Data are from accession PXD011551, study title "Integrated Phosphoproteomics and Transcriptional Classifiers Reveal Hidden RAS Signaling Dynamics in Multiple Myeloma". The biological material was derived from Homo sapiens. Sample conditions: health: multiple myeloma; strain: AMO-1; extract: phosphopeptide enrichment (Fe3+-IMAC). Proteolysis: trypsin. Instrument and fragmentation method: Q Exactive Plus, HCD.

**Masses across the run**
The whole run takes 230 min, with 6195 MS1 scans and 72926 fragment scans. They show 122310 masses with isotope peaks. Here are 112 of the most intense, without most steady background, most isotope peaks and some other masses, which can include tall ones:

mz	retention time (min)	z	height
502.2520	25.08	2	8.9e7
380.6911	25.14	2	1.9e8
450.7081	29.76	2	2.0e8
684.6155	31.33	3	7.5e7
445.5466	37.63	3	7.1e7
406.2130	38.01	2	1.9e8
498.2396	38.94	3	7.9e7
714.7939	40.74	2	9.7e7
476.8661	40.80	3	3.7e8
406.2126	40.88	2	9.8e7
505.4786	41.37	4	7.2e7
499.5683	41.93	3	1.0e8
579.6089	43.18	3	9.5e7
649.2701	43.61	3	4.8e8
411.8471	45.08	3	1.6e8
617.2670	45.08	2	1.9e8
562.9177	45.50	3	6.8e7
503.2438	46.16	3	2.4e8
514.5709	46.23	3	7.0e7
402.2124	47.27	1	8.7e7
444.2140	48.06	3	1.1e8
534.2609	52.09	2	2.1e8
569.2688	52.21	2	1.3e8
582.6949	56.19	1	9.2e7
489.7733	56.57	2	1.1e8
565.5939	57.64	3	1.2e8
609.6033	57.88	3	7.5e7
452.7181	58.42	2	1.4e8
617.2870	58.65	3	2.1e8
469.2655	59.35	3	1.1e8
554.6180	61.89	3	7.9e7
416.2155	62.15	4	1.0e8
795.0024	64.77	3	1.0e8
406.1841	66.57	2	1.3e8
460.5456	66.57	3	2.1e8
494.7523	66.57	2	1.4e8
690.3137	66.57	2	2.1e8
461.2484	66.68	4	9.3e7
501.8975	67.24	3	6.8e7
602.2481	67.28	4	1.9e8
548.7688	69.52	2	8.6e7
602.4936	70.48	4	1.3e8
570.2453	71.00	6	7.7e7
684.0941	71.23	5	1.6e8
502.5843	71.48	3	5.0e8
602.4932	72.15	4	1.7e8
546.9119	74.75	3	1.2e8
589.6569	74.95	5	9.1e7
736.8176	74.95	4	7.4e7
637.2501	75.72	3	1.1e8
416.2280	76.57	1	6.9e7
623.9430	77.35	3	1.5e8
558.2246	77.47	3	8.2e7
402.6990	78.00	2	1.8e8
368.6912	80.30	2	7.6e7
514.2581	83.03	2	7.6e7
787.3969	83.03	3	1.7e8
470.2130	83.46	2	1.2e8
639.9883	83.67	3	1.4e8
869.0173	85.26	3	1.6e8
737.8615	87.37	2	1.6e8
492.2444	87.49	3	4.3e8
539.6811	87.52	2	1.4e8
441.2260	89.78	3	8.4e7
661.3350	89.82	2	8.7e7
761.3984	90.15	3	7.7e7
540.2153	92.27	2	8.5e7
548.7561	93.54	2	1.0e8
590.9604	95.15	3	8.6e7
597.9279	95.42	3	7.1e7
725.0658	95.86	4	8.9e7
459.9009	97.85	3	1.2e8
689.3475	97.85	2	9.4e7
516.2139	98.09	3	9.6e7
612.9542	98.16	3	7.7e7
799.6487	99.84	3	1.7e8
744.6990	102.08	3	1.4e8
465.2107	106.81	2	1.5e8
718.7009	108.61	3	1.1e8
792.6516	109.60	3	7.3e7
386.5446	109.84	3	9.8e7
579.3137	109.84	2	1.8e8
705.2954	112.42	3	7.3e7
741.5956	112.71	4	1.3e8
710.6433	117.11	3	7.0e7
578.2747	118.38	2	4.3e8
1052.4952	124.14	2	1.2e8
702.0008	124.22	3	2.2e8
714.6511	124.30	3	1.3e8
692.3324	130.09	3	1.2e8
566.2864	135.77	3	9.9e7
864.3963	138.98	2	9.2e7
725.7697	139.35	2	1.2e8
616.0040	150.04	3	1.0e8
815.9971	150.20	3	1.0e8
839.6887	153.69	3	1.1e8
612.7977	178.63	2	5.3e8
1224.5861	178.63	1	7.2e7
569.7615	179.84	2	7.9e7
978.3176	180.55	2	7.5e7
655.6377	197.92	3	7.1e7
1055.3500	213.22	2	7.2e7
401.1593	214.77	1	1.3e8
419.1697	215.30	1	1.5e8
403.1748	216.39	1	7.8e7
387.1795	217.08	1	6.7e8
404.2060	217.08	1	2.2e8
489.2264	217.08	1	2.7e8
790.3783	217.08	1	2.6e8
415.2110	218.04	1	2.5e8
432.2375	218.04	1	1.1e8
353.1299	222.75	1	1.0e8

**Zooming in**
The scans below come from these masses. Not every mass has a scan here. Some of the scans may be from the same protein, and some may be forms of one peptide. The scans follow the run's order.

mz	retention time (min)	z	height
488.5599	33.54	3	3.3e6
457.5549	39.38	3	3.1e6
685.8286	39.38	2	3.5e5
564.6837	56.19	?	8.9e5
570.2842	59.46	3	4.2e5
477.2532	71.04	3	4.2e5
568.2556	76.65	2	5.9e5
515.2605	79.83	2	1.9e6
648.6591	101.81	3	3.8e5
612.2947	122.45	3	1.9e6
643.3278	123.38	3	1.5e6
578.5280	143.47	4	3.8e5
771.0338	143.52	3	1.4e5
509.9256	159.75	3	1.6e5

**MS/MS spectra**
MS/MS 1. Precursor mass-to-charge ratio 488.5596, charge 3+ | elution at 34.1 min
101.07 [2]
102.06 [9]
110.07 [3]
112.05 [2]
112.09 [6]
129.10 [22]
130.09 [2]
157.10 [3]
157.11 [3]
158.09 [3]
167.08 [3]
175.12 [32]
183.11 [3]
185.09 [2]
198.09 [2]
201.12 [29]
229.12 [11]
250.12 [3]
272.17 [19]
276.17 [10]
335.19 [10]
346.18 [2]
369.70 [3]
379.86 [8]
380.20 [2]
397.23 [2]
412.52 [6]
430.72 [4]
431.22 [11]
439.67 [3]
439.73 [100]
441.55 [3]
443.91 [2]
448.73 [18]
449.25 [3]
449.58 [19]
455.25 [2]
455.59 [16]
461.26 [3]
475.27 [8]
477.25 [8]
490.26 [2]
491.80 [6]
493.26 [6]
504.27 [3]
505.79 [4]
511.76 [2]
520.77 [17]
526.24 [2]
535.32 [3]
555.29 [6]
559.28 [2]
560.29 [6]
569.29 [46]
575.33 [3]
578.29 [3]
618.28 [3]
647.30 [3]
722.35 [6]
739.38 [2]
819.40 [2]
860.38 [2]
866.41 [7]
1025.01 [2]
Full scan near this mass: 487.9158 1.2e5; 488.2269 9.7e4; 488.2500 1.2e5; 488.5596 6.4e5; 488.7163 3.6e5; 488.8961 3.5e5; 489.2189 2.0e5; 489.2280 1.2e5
Proposed peptide: VEPSSQS[Phospho]PGRSPR - likely, 80%; VEPSS[Phospho]QSPGRSPR - long shot, 10%
From: ELKS/Rab6-interacting/CAST family member 1 (ERC1, Q8IUD2)
Peak annotations (top candidate): 175.12 is y1+, 272.17 is y2+, 335.19 is y6++, 526.24 is y9++, 618.28 is y11++, 412.52 is y11+++, 229.12 is b2+, 157.11 is y1-H2O+, 158.09 is y1-NH3+, 369.70 is y7-H3PO4++, 477.25 is y9-H3PO4++, 520.77 is y10-H3PO4++, 569.29 is y11-H3PO4++, 201.12 is a2+, 101.07 is imm(Q), 102.06 is imm(E), 112.09 is imm(R-NH3)

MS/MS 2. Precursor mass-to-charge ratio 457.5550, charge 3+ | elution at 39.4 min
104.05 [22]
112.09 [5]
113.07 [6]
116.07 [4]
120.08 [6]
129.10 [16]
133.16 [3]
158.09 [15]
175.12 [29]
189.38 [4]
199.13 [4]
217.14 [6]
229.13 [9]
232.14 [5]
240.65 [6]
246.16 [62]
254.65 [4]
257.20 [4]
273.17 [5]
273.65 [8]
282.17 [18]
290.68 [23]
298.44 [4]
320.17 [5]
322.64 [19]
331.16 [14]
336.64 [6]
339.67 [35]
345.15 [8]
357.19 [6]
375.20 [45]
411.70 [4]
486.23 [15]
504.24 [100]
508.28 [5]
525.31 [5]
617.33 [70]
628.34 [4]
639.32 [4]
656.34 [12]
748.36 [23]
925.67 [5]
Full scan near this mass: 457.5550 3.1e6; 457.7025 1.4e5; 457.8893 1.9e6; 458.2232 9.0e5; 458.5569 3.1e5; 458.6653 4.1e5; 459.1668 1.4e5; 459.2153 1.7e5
Proposed peptide: KKS[Phospho]AQMLEEAR - near certain, 99%
From: ELKS/Rab6-interacting/CAST family member 1 (ERC1, Q8IUD2)
Peak annotations: 175.12 is y1+, 246.16 is y2+, 375.20 is y3+, 504.24 is y4+, 617.33 is y5+, 748.36 is y6+, 257.20 is b2+, 129.10 is b2++, 158.09 is y1-NH3+, 229.13 is y2-NH3+, 357.19 is y3-H2O+, 486.23 is y4-H2O+, 199.13 is b4-H3PO4++, 525.31 is b5-H3PO4+, 104.05 is imm(M), 112.09 is imm(R-NH3)

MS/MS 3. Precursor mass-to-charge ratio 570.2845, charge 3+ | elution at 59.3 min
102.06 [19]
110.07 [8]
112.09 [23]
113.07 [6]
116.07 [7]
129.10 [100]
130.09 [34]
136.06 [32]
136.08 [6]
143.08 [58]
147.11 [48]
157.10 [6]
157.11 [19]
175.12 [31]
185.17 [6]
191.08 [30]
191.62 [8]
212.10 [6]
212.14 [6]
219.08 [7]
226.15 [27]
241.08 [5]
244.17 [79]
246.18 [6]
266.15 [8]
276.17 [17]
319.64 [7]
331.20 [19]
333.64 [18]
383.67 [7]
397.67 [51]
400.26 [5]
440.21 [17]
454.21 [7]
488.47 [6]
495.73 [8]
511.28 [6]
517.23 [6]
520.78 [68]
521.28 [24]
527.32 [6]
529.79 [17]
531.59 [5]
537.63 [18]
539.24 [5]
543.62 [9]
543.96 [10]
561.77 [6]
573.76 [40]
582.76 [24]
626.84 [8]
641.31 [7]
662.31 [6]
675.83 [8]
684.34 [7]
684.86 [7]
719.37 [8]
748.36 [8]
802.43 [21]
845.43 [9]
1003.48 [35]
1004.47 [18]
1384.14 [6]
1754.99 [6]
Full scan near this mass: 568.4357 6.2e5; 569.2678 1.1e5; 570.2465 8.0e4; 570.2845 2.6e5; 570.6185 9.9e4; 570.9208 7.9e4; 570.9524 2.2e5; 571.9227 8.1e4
Proposed peptide: RRS[Phospho]GEQITSSPVSPK - near certain, 99%
From: Inositol hexakisphosphate and diphosphoinositol-pentakisphosphate kinase 2 (PPIP5K2, O43314)
Peak annotations: 147.11 is y1+, 244.17 is y2+, 331.20 is y3+, 527.32 is y5+, 802.43 is y8+, 157.11 is b2++, 333.64 is b5++, 397.67 is b6++, 454.21 is b7++, 129.10 is y1-H2O+, 130.09 is y1-NH3+, 226.15 is y2-H2O+, 157.10 is y3-H2O++, 191.62 is b3-H3PO4++, 495.73 is b8-H2O++, 539.24 is b9-H2O++, 582.76 is b10-H2O++, 537.63 is precursor-H3PO4+++, 102.06 is imm(E), 112.09 is imm(R-NH3)

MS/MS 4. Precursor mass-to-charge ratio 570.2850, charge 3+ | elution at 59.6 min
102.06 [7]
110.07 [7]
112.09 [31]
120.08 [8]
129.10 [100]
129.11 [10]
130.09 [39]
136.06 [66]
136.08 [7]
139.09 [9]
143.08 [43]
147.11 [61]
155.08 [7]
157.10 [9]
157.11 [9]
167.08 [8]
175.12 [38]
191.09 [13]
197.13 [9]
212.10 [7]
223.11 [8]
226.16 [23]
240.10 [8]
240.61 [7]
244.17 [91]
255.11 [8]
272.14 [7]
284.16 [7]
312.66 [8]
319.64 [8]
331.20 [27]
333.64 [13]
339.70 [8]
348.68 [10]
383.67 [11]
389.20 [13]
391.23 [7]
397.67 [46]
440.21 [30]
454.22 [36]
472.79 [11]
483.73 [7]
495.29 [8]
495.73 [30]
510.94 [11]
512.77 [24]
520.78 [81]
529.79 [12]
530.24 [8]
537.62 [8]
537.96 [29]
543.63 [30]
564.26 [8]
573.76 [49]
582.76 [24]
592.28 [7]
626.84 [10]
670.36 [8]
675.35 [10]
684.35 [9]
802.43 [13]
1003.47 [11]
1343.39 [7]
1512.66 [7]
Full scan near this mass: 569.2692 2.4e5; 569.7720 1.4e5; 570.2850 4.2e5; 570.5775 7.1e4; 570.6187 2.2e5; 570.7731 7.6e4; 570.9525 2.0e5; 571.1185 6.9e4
The same precursor as scan 3 and at about the same time. Shared peaks include that scan's b2++, b5++, b6++, b7++, y1+, y2+, y3+ and y8+.
Proposed peptide: RRS[Phospho]GEQITSSPVSPK - near certain, 99%
From: Inositol hexakisphosphate and diphosphoinositol-pentakisphosphate kinase 2 (PPIP5K2, O43314)
Peak annotations: 147.11 is y1+, 244.17 is y2+, 331.20 is y3+, 802.43 is y8+, 157.11 is b2++, 240.61 is b3++, 333.64 is b5++, 397.67 is b6++, 454.22 is b7++, 129.10 is y1-H2O+, 130.09 is y1-NH3+, 226.16 is y2-H2O+, 157.10 is y3-H2O++, 684.35 is y7-NH3+, 348.68 is b6-H3PO4++, 495.73 is b8-H2O++, 582.76 is b10-H2O++, 129.11 is a1+, 284.16 is internal SPV, 102.06 is imm(E), 112.09 is imm(R-NH3)

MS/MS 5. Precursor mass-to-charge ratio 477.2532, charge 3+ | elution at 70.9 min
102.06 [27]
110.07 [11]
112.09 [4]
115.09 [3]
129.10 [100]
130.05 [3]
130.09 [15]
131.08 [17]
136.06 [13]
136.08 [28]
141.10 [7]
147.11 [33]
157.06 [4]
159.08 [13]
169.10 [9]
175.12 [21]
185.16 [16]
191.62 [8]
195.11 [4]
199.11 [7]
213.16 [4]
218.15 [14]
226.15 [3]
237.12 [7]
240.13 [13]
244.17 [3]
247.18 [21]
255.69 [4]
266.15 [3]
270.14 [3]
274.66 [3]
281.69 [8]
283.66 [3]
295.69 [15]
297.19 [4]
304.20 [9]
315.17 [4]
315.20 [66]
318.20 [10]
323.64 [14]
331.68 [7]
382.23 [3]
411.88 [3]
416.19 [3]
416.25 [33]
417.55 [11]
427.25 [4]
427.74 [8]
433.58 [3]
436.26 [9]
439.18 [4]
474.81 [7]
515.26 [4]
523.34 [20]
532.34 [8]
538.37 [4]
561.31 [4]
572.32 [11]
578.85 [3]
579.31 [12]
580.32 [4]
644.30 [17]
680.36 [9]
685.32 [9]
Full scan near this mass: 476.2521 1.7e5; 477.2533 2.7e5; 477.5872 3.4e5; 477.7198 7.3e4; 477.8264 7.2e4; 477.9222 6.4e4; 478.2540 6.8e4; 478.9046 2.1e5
Proposed peptide: KKVS[Phospho]LNTYTPAK - very likely, 95%
From: Inositol hexakisphosphate and diphosphoinositol-pentakisphosphate kinase 2 (PPIP5K2, O43314)
Peak annotations: 147.11 is y1+, 218.15 is y2+, 315.20 is y3+, 416.25 is y4+, 680.36 is y6+, 129.10 is b2++, 130.09 is y1-NH3+, 297.19 is y3-H2O+, 561.31 is y5-H2O+, 331.68 is y6-H2O++, 538.37 is b5-H3PO4+, 141.10 is internal PA-CO, 169.10 is internal PA, 199.11 is internal TP, 270.14 is internal TPA, 136.08 is imm(Y)

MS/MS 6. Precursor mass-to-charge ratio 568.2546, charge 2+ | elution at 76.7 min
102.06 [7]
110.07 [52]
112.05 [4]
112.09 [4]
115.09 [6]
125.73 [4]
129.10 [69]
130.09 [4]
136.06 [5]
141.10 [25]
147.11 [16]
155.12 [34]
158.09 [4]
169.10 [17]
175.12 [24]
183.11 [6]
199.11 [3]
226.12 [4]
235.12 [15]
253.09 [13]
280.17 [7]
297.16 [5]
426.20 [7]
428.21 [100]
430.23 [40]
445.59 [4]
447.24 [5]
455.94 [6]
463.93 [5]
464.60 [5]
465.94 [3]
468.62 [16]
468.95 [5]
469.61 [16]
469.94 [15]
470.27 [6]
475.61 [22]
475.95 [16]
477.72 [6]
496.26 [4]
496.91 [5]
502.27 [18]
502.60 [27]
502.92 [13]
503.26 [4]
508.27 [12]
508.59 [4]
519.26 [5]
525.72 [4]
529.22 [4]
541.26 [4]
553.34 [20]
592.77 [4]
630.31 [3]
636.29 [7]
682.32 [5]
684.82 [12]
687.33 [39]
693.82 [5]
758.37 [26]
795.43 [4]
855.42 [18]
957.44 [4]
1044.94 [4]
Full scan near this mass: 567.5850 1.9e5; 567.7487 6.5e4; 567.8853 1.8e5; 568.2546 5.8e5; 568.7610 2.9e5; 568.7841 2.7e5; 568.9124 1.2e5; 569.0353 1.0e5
Proposed peptide: S[Phospho]IPAGAEPGEK - near certain, 99%
From: Jupiter microtubule associated homolog 2 (JPT2, Q9H910)
Peak annotations: 147.11 is y1+, 430.23 is y4+, 630.31 is y6+, 687.33 is y7+, 758.37 is y8+, 855.42 is y9+, 428.21 is y9++, 129.10 is y1-H2O+, 130.09 is y1-NH3+, 541.26 is y5-H2O+, 183.11 is b2-H3PO4+, 280.17 is b3-H3PO4+, 253.09 is a2+, 226.12 is internal PAG, 297.16 is internal PAGA, 426.20 is internal PAGAE, 102.06 is imm(E)

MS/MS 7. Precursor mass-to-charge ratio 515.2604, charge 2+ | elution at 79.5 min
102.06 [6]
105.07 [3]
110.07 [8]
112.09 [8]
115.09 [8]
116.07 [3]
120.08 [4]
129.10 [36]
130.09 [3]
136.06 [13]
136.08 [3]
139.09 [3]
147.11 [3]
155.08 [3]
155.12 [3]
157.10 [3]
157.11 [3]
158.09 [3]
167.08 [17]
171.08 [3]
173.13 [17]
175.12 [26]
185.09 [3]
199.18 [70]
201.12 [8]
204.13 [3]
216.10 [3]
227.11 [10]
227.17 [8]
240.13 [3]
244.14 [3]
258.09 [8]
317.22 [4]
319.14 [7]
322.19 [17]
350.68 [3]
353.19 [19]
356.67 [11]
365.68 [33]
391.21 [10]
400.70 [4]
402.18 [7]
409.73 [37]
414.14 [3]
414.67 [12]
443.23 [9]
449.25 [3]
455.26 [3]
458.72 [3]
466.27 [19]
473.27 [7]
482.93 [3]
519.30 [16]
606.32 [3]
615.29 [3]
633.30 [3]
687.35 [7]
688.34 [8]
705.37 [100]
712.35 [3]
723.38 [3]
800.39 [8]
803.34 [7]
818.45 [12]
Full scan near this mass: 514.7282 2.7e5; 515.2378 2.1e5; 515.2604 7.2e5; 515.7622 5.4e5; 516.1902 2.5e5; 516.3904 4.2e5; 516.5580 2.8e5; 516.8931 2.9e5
Proposed peptide: IIGEKS[Phospho]FR - very likely, 90%
Peak annotations: 175.12 is y1+, 322.19 is y2+, 803.34 is y6+, 402.18 is y6++, 458.72 is y7++, 227.17 is b2+, 157.11 is y1-H2O+, 158.09 is y1-NH3+, 391.21 is y3-H3PO4+, 519.30 is y4-H3PO4+, 705.37 is y6-H3PO4+, 353.19 is y6-H3PO4++, 818.45 is y7-H3PO4+, 409.73 is y7-H3PO4++, 199.18 is a2+, 466.27 is precursor-H3PO4++, 102.06 is imm(E), 112.09 is imm(R-NH3), 120.08 is imm(F)

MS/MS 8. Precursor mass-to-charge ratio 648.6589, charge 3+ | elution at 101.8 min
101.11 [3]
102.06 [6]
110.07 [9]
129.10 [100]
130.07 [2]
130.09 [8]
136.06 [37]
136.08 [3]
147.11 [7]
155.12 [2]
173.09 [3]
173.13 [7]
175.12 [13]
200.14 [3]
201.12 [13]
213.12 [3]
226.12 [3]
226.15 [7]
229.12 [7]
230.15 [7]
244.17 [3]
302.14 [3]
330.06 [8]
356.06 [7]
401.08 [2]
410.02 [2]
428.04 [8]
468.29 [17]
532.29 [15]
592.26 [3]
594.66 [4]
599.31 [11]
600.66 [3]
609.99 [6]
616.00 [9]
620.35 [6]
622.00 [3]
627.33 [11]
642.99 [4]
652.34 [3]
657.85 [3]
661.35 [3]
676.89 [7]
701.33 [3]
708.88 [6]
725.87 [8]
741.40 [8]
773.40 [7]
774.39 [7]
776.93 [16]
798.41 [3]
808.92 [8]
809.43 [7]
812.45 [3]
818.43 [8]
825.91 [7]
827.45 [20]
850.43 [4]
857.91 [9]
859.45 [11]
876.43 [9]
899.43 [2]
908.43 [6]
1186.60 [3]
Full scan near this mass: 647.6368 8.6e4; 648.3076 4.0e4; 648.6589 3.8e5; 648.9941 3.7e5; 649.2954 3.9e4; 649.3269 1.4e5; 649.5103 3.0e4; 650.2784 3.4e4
Proposed peptide: KTAEISSTALRSS[Phospho]PIM[Oxidation]R - likely, 75%; KTAEISSTALRS[Phospho]SPIM[Oxidation]R - long shot, 15%
From: Inositol hexakisphosphate and diphosphoinositol-pentakisphosphate kinase 2 (PPIP5K2, O43314)
Peak annotations (top candidate): 175.12 is y1+, 532.29 is y4+, 701.33 is y12++, 857.91 is y15++, 908.43 is y16++, 230.15 is b2+, 818.43 is b8+, 468.29 is y4-CH4SO+, 652.34 is y12-H3PO4++, 708.88 is y13-H3PO4++, 773.40 is y14-H3PO4++, 808.92 is y15-H3PO4++, 825.91 is y15-CH4SO++, 859.45 is y16-H3PO4++, 899.43 is y16-H2O++, 213.12 is b2-NH3+, 657.85 is b13-H3PO4++, 876.43 is b16-H2O++, 101.11 is a1+, 616.00 is precursor-H3PO4+++, 627.33 is precursor-CH4SO+++, 642.99 is precursor-NH3+++, 302.14 is internal TAE, 102.06 is imm(E)

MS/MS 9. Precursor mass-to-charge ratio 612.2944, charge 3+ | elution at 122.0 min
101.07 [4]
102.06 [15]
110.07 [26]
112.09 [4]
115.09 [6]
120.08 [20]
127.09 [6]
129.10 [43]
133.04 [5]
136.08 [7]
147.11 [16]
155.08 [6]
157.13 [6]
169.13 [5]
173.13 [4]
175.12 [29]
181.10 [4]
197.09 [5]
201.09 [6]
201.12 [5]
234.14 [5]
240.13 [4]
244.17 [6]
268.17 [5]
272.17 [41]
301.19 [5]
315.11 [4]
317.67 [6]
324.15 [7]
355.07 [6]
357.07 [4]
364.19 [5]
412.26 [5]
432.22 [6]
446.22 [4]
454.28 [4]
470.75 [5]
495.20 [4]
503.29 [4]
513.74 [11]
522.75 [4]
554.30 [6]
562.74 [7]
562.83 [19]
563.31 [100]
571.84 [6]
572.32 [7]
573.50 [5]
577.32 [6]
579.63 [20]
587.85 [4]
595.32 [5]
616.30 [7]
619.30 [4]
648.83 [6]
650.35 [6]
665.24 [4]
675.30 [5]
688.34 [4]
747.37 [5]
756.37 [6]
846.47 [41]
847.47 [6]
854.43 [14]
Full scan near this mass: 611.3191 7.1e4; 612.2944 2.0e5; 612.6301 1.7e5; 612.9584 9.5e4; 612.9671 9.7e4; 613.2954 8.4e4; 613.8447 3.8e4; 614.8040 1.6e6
Proposed peptide: T[Phospho]RSLHGPC[Carbamidomethyl]PVTTFGPK - toss-up, 60%; TRS[Phospho]LHGPC[Carbamidomethyl]PVTTFGPK - long shot, 25%
From: NAD kinase (NADK, O95544)
Peak annotations (top candidate): 147.11 is y1+, 244.17 is y2+, 301.19 is y3+, 650.35 is y6+, 846.47 is y8+, 675.30 is b5+, 495.20 is b8++, 129.10 is y1-H2O+, 577.32 is b5-H3PO4+, 317.67 is b6-H3PO4++, 446.22 is b8-H3PO4++, 747.37 is b14-H3PO4++, 579.63 is precursor-H3PO4+++, 315.11 is internal GPC[Carbamidomethyl], 110.07 is imm(H), 112.09 is imm(R-NH3), 120.08 is imm(F), 133.04 is imm(C(cam))

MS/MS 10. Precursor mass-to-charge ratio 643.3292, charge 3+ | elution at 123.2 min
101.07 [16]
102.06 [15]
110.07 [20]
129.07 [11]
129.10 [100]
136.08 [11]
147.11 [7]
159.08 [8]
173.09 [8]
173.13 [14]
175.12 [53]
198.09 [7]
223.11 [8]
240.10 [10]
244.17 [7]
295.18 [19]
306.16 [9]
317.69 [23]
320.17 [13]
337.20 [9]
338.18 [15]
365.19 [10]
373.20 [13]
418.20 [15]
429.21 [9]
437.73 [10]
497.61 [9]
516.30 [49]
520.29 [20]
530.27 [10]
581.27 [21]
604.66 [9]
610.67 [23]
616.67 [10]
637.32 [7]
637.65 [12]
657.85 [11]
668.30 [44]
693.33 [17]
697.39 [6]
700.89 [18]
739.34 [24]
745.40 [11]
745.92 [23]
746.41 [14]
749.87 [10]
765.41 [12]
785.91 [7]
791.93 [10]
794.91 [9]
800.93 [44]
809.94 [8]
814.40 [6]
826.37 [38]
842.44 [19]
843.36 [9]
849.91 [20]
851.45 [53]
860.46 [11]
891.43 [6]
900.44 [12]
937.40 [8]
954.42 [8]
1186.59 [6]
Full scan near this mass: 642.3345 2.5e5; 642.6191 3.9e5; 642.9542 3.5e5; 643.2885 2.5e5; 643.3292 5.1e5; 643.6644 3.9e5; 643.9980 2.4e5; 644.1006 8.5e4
Proposed peptide: KTAEISSTALRSS[Phospho]PIMR - likely, 65%; KTAEISSTALRS[Phospho]SPIMR - long shot, 15%; KTAEIS[Phospho]STALRSSPIMR - long shot, 10%; KTAEISS[Phospho]TALRSSPIMR - long shot, 5%
From: Inositol hexakisphosphate and diphosphoinositol-pentakisphosphate kinase 2 (PPIP5K2, O43314)
Peak annotations (top candidate): 175.12 is y1+, 306.16 is y2+, 516.30 is y4+, 693.33 is y12++, 749.87 is y13++, 814.40 is y14++, 849.91 is y15++, 900.44 is y16++, 700.89 is y13-H3PO4++, 765.41 is y14-H3PO4++, 800.93 is y15-H3PO4++, 851.45 is y16-H3PO4++, 891.43 is y16-H2O++, 657.85 is b13-H3PO4++, 610.67 is precursor-H3PO4+++, 637.32 is precursor-H2O+++, 637.65 is precursor-NH3+++, 102.06 is imm(E)

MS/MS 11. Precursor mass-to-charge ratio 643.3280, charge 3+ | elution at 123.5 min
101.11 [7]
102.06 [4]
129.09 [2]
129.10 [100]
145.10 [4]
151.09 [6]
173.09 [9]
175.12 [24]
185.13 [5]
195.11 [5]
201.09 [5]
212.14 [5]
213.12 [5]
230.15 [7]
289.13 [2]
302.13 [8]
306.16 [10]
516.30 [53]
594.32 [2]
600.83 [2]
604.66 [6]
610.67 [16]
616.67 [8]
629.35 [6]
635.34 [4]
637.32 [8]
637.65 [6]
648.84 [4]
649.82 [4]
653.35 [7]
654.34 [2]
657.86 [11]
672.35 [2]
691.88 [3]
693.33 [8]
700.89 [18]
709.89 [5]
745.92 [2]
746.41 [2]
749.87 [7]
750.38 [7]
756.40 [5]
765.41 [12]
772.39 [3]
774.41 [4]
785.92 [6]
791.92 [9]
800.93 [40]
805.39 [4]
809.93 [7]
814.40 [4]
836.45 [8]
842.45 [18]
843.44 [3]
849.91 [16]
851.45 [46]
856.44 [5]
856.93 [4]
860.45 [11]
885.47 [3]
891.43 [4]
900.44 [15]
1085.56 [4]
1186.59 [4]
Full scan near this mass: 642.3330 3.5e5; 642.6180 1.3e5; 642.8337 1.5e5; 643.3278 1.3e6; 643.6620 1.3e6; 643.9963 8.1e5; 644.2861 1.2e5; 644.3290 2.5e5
Proposed peptide: KTAEISSTALRSS[Phospho]PIMR - likely, 75%; KTAEISSTALRS[Phospho]SPIMR - long shot, 15%
From: Inositol hexakisphosphate and diphosphoinositol-pentakisphosphate kinase 2 (PPIP5K2, O43314)
Peak annotations (top candidate): 175.12 is y1+, 306.16 is y2+, 516.30 is y4+, 649.82 is y11++, 693.33 is y12++, 749.87 is y13++, 814.40 is y14++, 849.91 is y15++, 900.44 is y16++, 230.15 is b2+, 289.13 is y2-NH3+, 672.35 is y6-H3PO4+, 600.83 is y11-H3PO4++, 700.89 is y13-H3PO4++, 765.41 is y14-H3PO4++, 805.39 is y14-H2O++, 800.93 is y15-H3PO4++, 851.45 is y16-H3PO4++, 891.43 is y16-H2O++, 212.14 is b2-H2O+, 213.12 is b2-NH3+, 657.86 is b13-H3PO4++, 101.11 is a1+, 610.67 is precursor-H3PO4+++, 637.32 is precursor-H2O+++, 637.65 is precursor-NH3+++, 145.10 is internal TA-CO, 173.09 is internal TA, 185.13 is internal AL, 201.09 is internal AE, 302.13 is internal TAE, 102.06 is imm(E)

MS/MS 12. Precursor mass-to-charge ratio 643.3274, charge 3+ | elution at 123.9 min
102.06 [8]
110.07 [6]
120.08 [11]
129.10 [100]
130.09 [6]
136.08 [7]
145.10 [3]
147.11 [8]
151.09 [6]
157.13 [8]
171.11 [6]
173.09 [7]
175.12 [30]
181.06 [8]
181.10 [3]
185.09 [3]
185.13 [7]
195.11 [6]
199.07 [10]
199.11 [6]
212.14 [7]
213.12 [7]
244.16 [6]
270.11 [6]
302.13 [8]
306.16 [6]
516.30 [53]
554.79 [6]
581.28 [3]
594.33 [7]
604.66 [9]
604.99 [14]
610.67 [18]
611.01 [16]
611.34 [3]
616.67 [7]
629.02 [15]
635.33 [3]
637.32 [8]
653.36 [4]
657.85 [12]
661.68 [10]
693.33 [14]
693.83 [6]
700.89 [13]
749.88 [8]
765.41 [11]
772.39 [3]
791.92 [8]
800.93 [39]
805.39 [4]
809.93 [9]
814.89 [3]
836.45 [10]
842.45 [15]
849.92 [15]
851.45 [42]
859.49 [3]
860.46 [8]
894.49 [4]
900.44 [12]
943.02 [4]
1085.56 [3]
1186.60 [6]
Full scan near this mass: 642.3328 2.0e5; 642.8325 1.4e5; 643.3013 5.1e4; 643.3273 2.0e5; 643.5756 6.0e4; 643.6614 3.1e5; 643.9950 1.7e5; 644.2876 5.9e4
Proposed peptide: KTAEISSTALRSS[Phospho]PIMR - likely, 70%; KTAEISSTALRS[Phospho]SPIMR - long shot, 15%; KTAEIS[Phospho]STALRSSPIMR - long shot, 5%
From: Inositol hexakisphosphate and diphosphoinositol-pentakisphosphate kinase 2 (PPIP5K2, O43314)
Peak annotations (top candidate): 175.12 is y1+, 306.16 is y2+, 516.30 is y4+, 693.33 is y12++, 749.88 is y13++, 849.92 is y15++, 900.44 is y16++, 700.89 is y13-H3PO4++, 765.41 is y14-H3PO4++, 805.39 is y14-H2O++, 800.93 is y15-H3PO4++, 851.45 is y16-H3PO4++, 212.14 is b2-H2O+, 213.12 is b2-NH3+, 657.85 is b13-H3PO4++, 610.67 is precursor-H3PO4+++, 637.32 is precursor-H2O+++, 145.10 is internal TA-CO, 157.13 is internal AL-CO, 173.09 is internal TA, 185.13 is internal AL, 302.13 is internal TAE, 102.06 is imm(E)

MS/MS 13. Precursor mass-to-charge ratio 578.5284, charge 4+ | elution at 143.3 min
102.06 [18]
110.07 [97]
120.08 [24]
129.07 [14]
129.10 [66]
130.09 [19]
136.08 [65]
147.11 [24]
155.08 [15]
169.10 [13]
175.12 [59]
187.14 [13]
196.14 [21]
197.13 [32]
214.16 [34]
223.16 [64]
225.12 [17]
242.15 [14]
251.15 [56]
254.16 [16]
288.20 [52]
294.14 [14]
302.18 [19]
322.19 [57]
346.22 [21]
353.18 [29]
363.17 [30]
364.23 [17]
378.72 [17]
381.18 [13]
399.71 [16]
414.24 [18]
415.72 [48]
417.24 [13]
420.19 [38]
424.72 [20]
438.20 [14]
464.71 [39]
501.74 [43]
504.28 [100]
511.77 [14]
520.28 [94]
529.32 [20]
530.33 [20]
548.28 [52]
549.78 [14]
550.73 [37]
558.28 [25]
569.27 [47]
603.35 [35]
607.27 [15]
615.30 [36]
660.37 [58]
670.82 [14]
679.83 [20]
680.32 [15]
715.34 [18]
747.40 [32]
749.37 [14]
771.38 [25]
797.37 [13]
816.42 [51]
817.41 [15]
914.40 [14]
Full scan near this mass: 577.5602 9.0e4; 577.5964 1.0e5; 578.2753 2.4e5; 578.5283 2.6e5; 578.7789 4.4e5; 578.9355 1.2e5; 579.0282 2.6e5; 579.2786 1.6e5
Proposed peptide: HIIKEYAENIGDGRS[Phospho]PEFR - near certain, 99%
From: Beta-catenin-like protein 1 (CTNNBL1, Q8WYA6)
Peak annotations: 175.12 is y1+, 322.19 is y2+, 548.28 is y4+, 464.71 is y7++, 550.73 is y9++, 607.27 is y10++, 251.15 is b2+, 364.23 is b3+, 549.78 is b9++, 415.72 is y7-H3PO4++, 501.74 is y9-H3PO4++, 558.28 is y10-H3PO4++, 615.30 is y11-H3PO4++, 679.83 is y12-H3PO4++, 715.34 is y13-H3PO4++, 346.22 is b3-H2O+, 302.18 is b5-H2O++, 223.16 is a2+, 102.06 is imm(E), 110.07 is imm(H), 120.08 is imm(F), 136.08 is imm(Y)

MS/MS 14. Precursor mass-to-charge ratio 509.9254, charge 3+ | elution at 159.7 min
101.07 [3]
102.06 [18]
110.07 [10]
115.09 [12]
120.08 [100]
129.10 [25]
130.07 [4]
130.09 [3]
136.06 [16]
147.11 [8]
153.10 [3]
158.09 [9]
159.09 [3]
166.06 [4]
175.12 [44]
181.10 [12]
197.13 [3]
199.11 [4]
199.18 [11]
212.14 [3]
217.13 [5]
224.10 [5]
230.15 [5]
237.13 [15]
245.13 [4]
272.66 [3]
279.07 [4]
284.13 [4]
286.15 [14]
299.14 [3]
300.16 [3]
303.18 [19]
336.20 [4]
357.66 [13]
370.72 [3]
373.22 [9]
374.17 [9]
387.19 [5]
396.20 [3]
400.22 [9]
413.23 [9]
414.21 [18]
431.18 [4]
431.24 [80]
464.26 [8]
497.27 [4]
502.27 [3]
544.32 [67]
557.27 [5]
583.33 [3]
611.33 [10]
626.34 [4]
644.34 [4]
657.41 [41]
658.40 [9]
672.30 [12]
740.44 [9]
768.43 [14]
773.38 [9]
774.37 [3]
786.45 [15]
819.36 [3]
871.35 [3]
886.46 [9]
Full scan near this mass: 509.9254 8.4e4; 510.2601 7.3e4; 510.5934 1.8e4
Proposed peptide: TKST[Phospho]PFELIQQR - toss-up, 60%; TKS[Phospho]TPFELIQQR - toss-up, 40%
From: Tyrosine-protein phosphatase non-receptor type 22 (PTPN22, Q9Y2R2)
Peak annotations (top candidate): 175.12 is y1+, 303.18 is y2+, 431.24 is y3+, 544.32 is y4+, 272.66 is y4++, 657.41 is y5+, 786.45 is y6+, 230.15 is b2+, 159.09 is b3++, 871.35 is b7+, 158.09 is y1-NH3+, 286.15 is y2-NH3+, 413.23 is y3-H2O+, 414.21 is y3-NH3+, 768.43 is y6-H2O+, 212.14 is b2-H2O+, 400.22 is b4-H3PO4+, 497.27 is b5-H3PO4+, 644.34 is b6-H3PO4+, 773.38 is b7-H3PO4+, 387.19 is b7-H3PO4++, 886.46 is b8-H3PO4+, 217.13 is internal PF-CO, 245.13 is internal PF, 279.07 is internal T[Phospho]P, 374.17 is internal PFE, 101.07 is imm(Q), 102.06 is imm(E), 120.08 is imm(F)

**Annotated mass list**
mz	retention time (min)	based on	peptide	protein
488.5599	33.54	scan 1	VEPSSQS[Phospho]PGRSPR (site uncertain)	ERC1
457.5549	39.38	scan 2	KKS[Phospho]AQMLEEAR	ERC1
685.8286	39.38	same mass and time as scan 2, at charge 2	KKS[Phospho]AQMLEEAR	ERC1
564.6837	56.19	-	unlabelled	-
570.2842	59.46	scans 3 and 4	RRS[Phospho]GEQITSSPVSPK	PPIP5K2
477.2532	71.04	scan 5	KKVS[Phospho]LNTYTPAK	PPIP5K2
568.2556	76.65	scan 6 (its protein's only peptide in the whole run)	S[Phospho]IPAGAEPGEK	JPT2 (rests on one peptide)
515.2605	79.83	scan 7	IIGEKS[Phospho]FR	-
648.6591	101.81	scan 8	KTAEISSTALRSS[Phospho]PIM[Oxidation]R (site uncertain)	PPIP5K2
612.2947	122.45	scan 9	T[Phospho]RSLHGPC[Carbamidomethyl]PVTTFGPK (site uncertain)	NADK
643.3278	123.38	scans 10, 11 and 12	KTAEISSTALRSS[Phospho]PIMR (site uncertain)	PPIP5K2
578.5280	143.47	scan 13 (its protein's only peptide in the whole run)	HIIKEYAENIGDGRS[Phospho]PEFR	CTNNBL1 (rests on one peptide)
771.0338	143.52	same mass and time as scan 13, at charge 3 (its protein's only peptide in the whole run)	HIIKEYAENIGDGRS[Phospho]PEFR	CTNNBL1 (rests on one peptide)
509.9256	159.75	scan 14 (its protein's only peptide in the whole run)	TKST[Phospho]PFELIQQR (site uncertain)	PTPN22 (rests on one peptide)

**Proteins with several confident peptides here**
- Scans 1 and 2: 2 peptides of ELKS/Rab6-interacting/CAST family member 1 (ERC1, Q8IUD2). These scans cover residues 11-23 and 805-815 of its 1116 residues.
- Scans 3, 4, 5, 8, 10, 11 and 12: 3 peptides of Inositol hexakisphosphate and diphosphoinositol-pentakisphosphate kinase 2 (PPIP5K2, O43314). These scans cover residues 1004-1018 and 1160-1188 of its 1243 residues.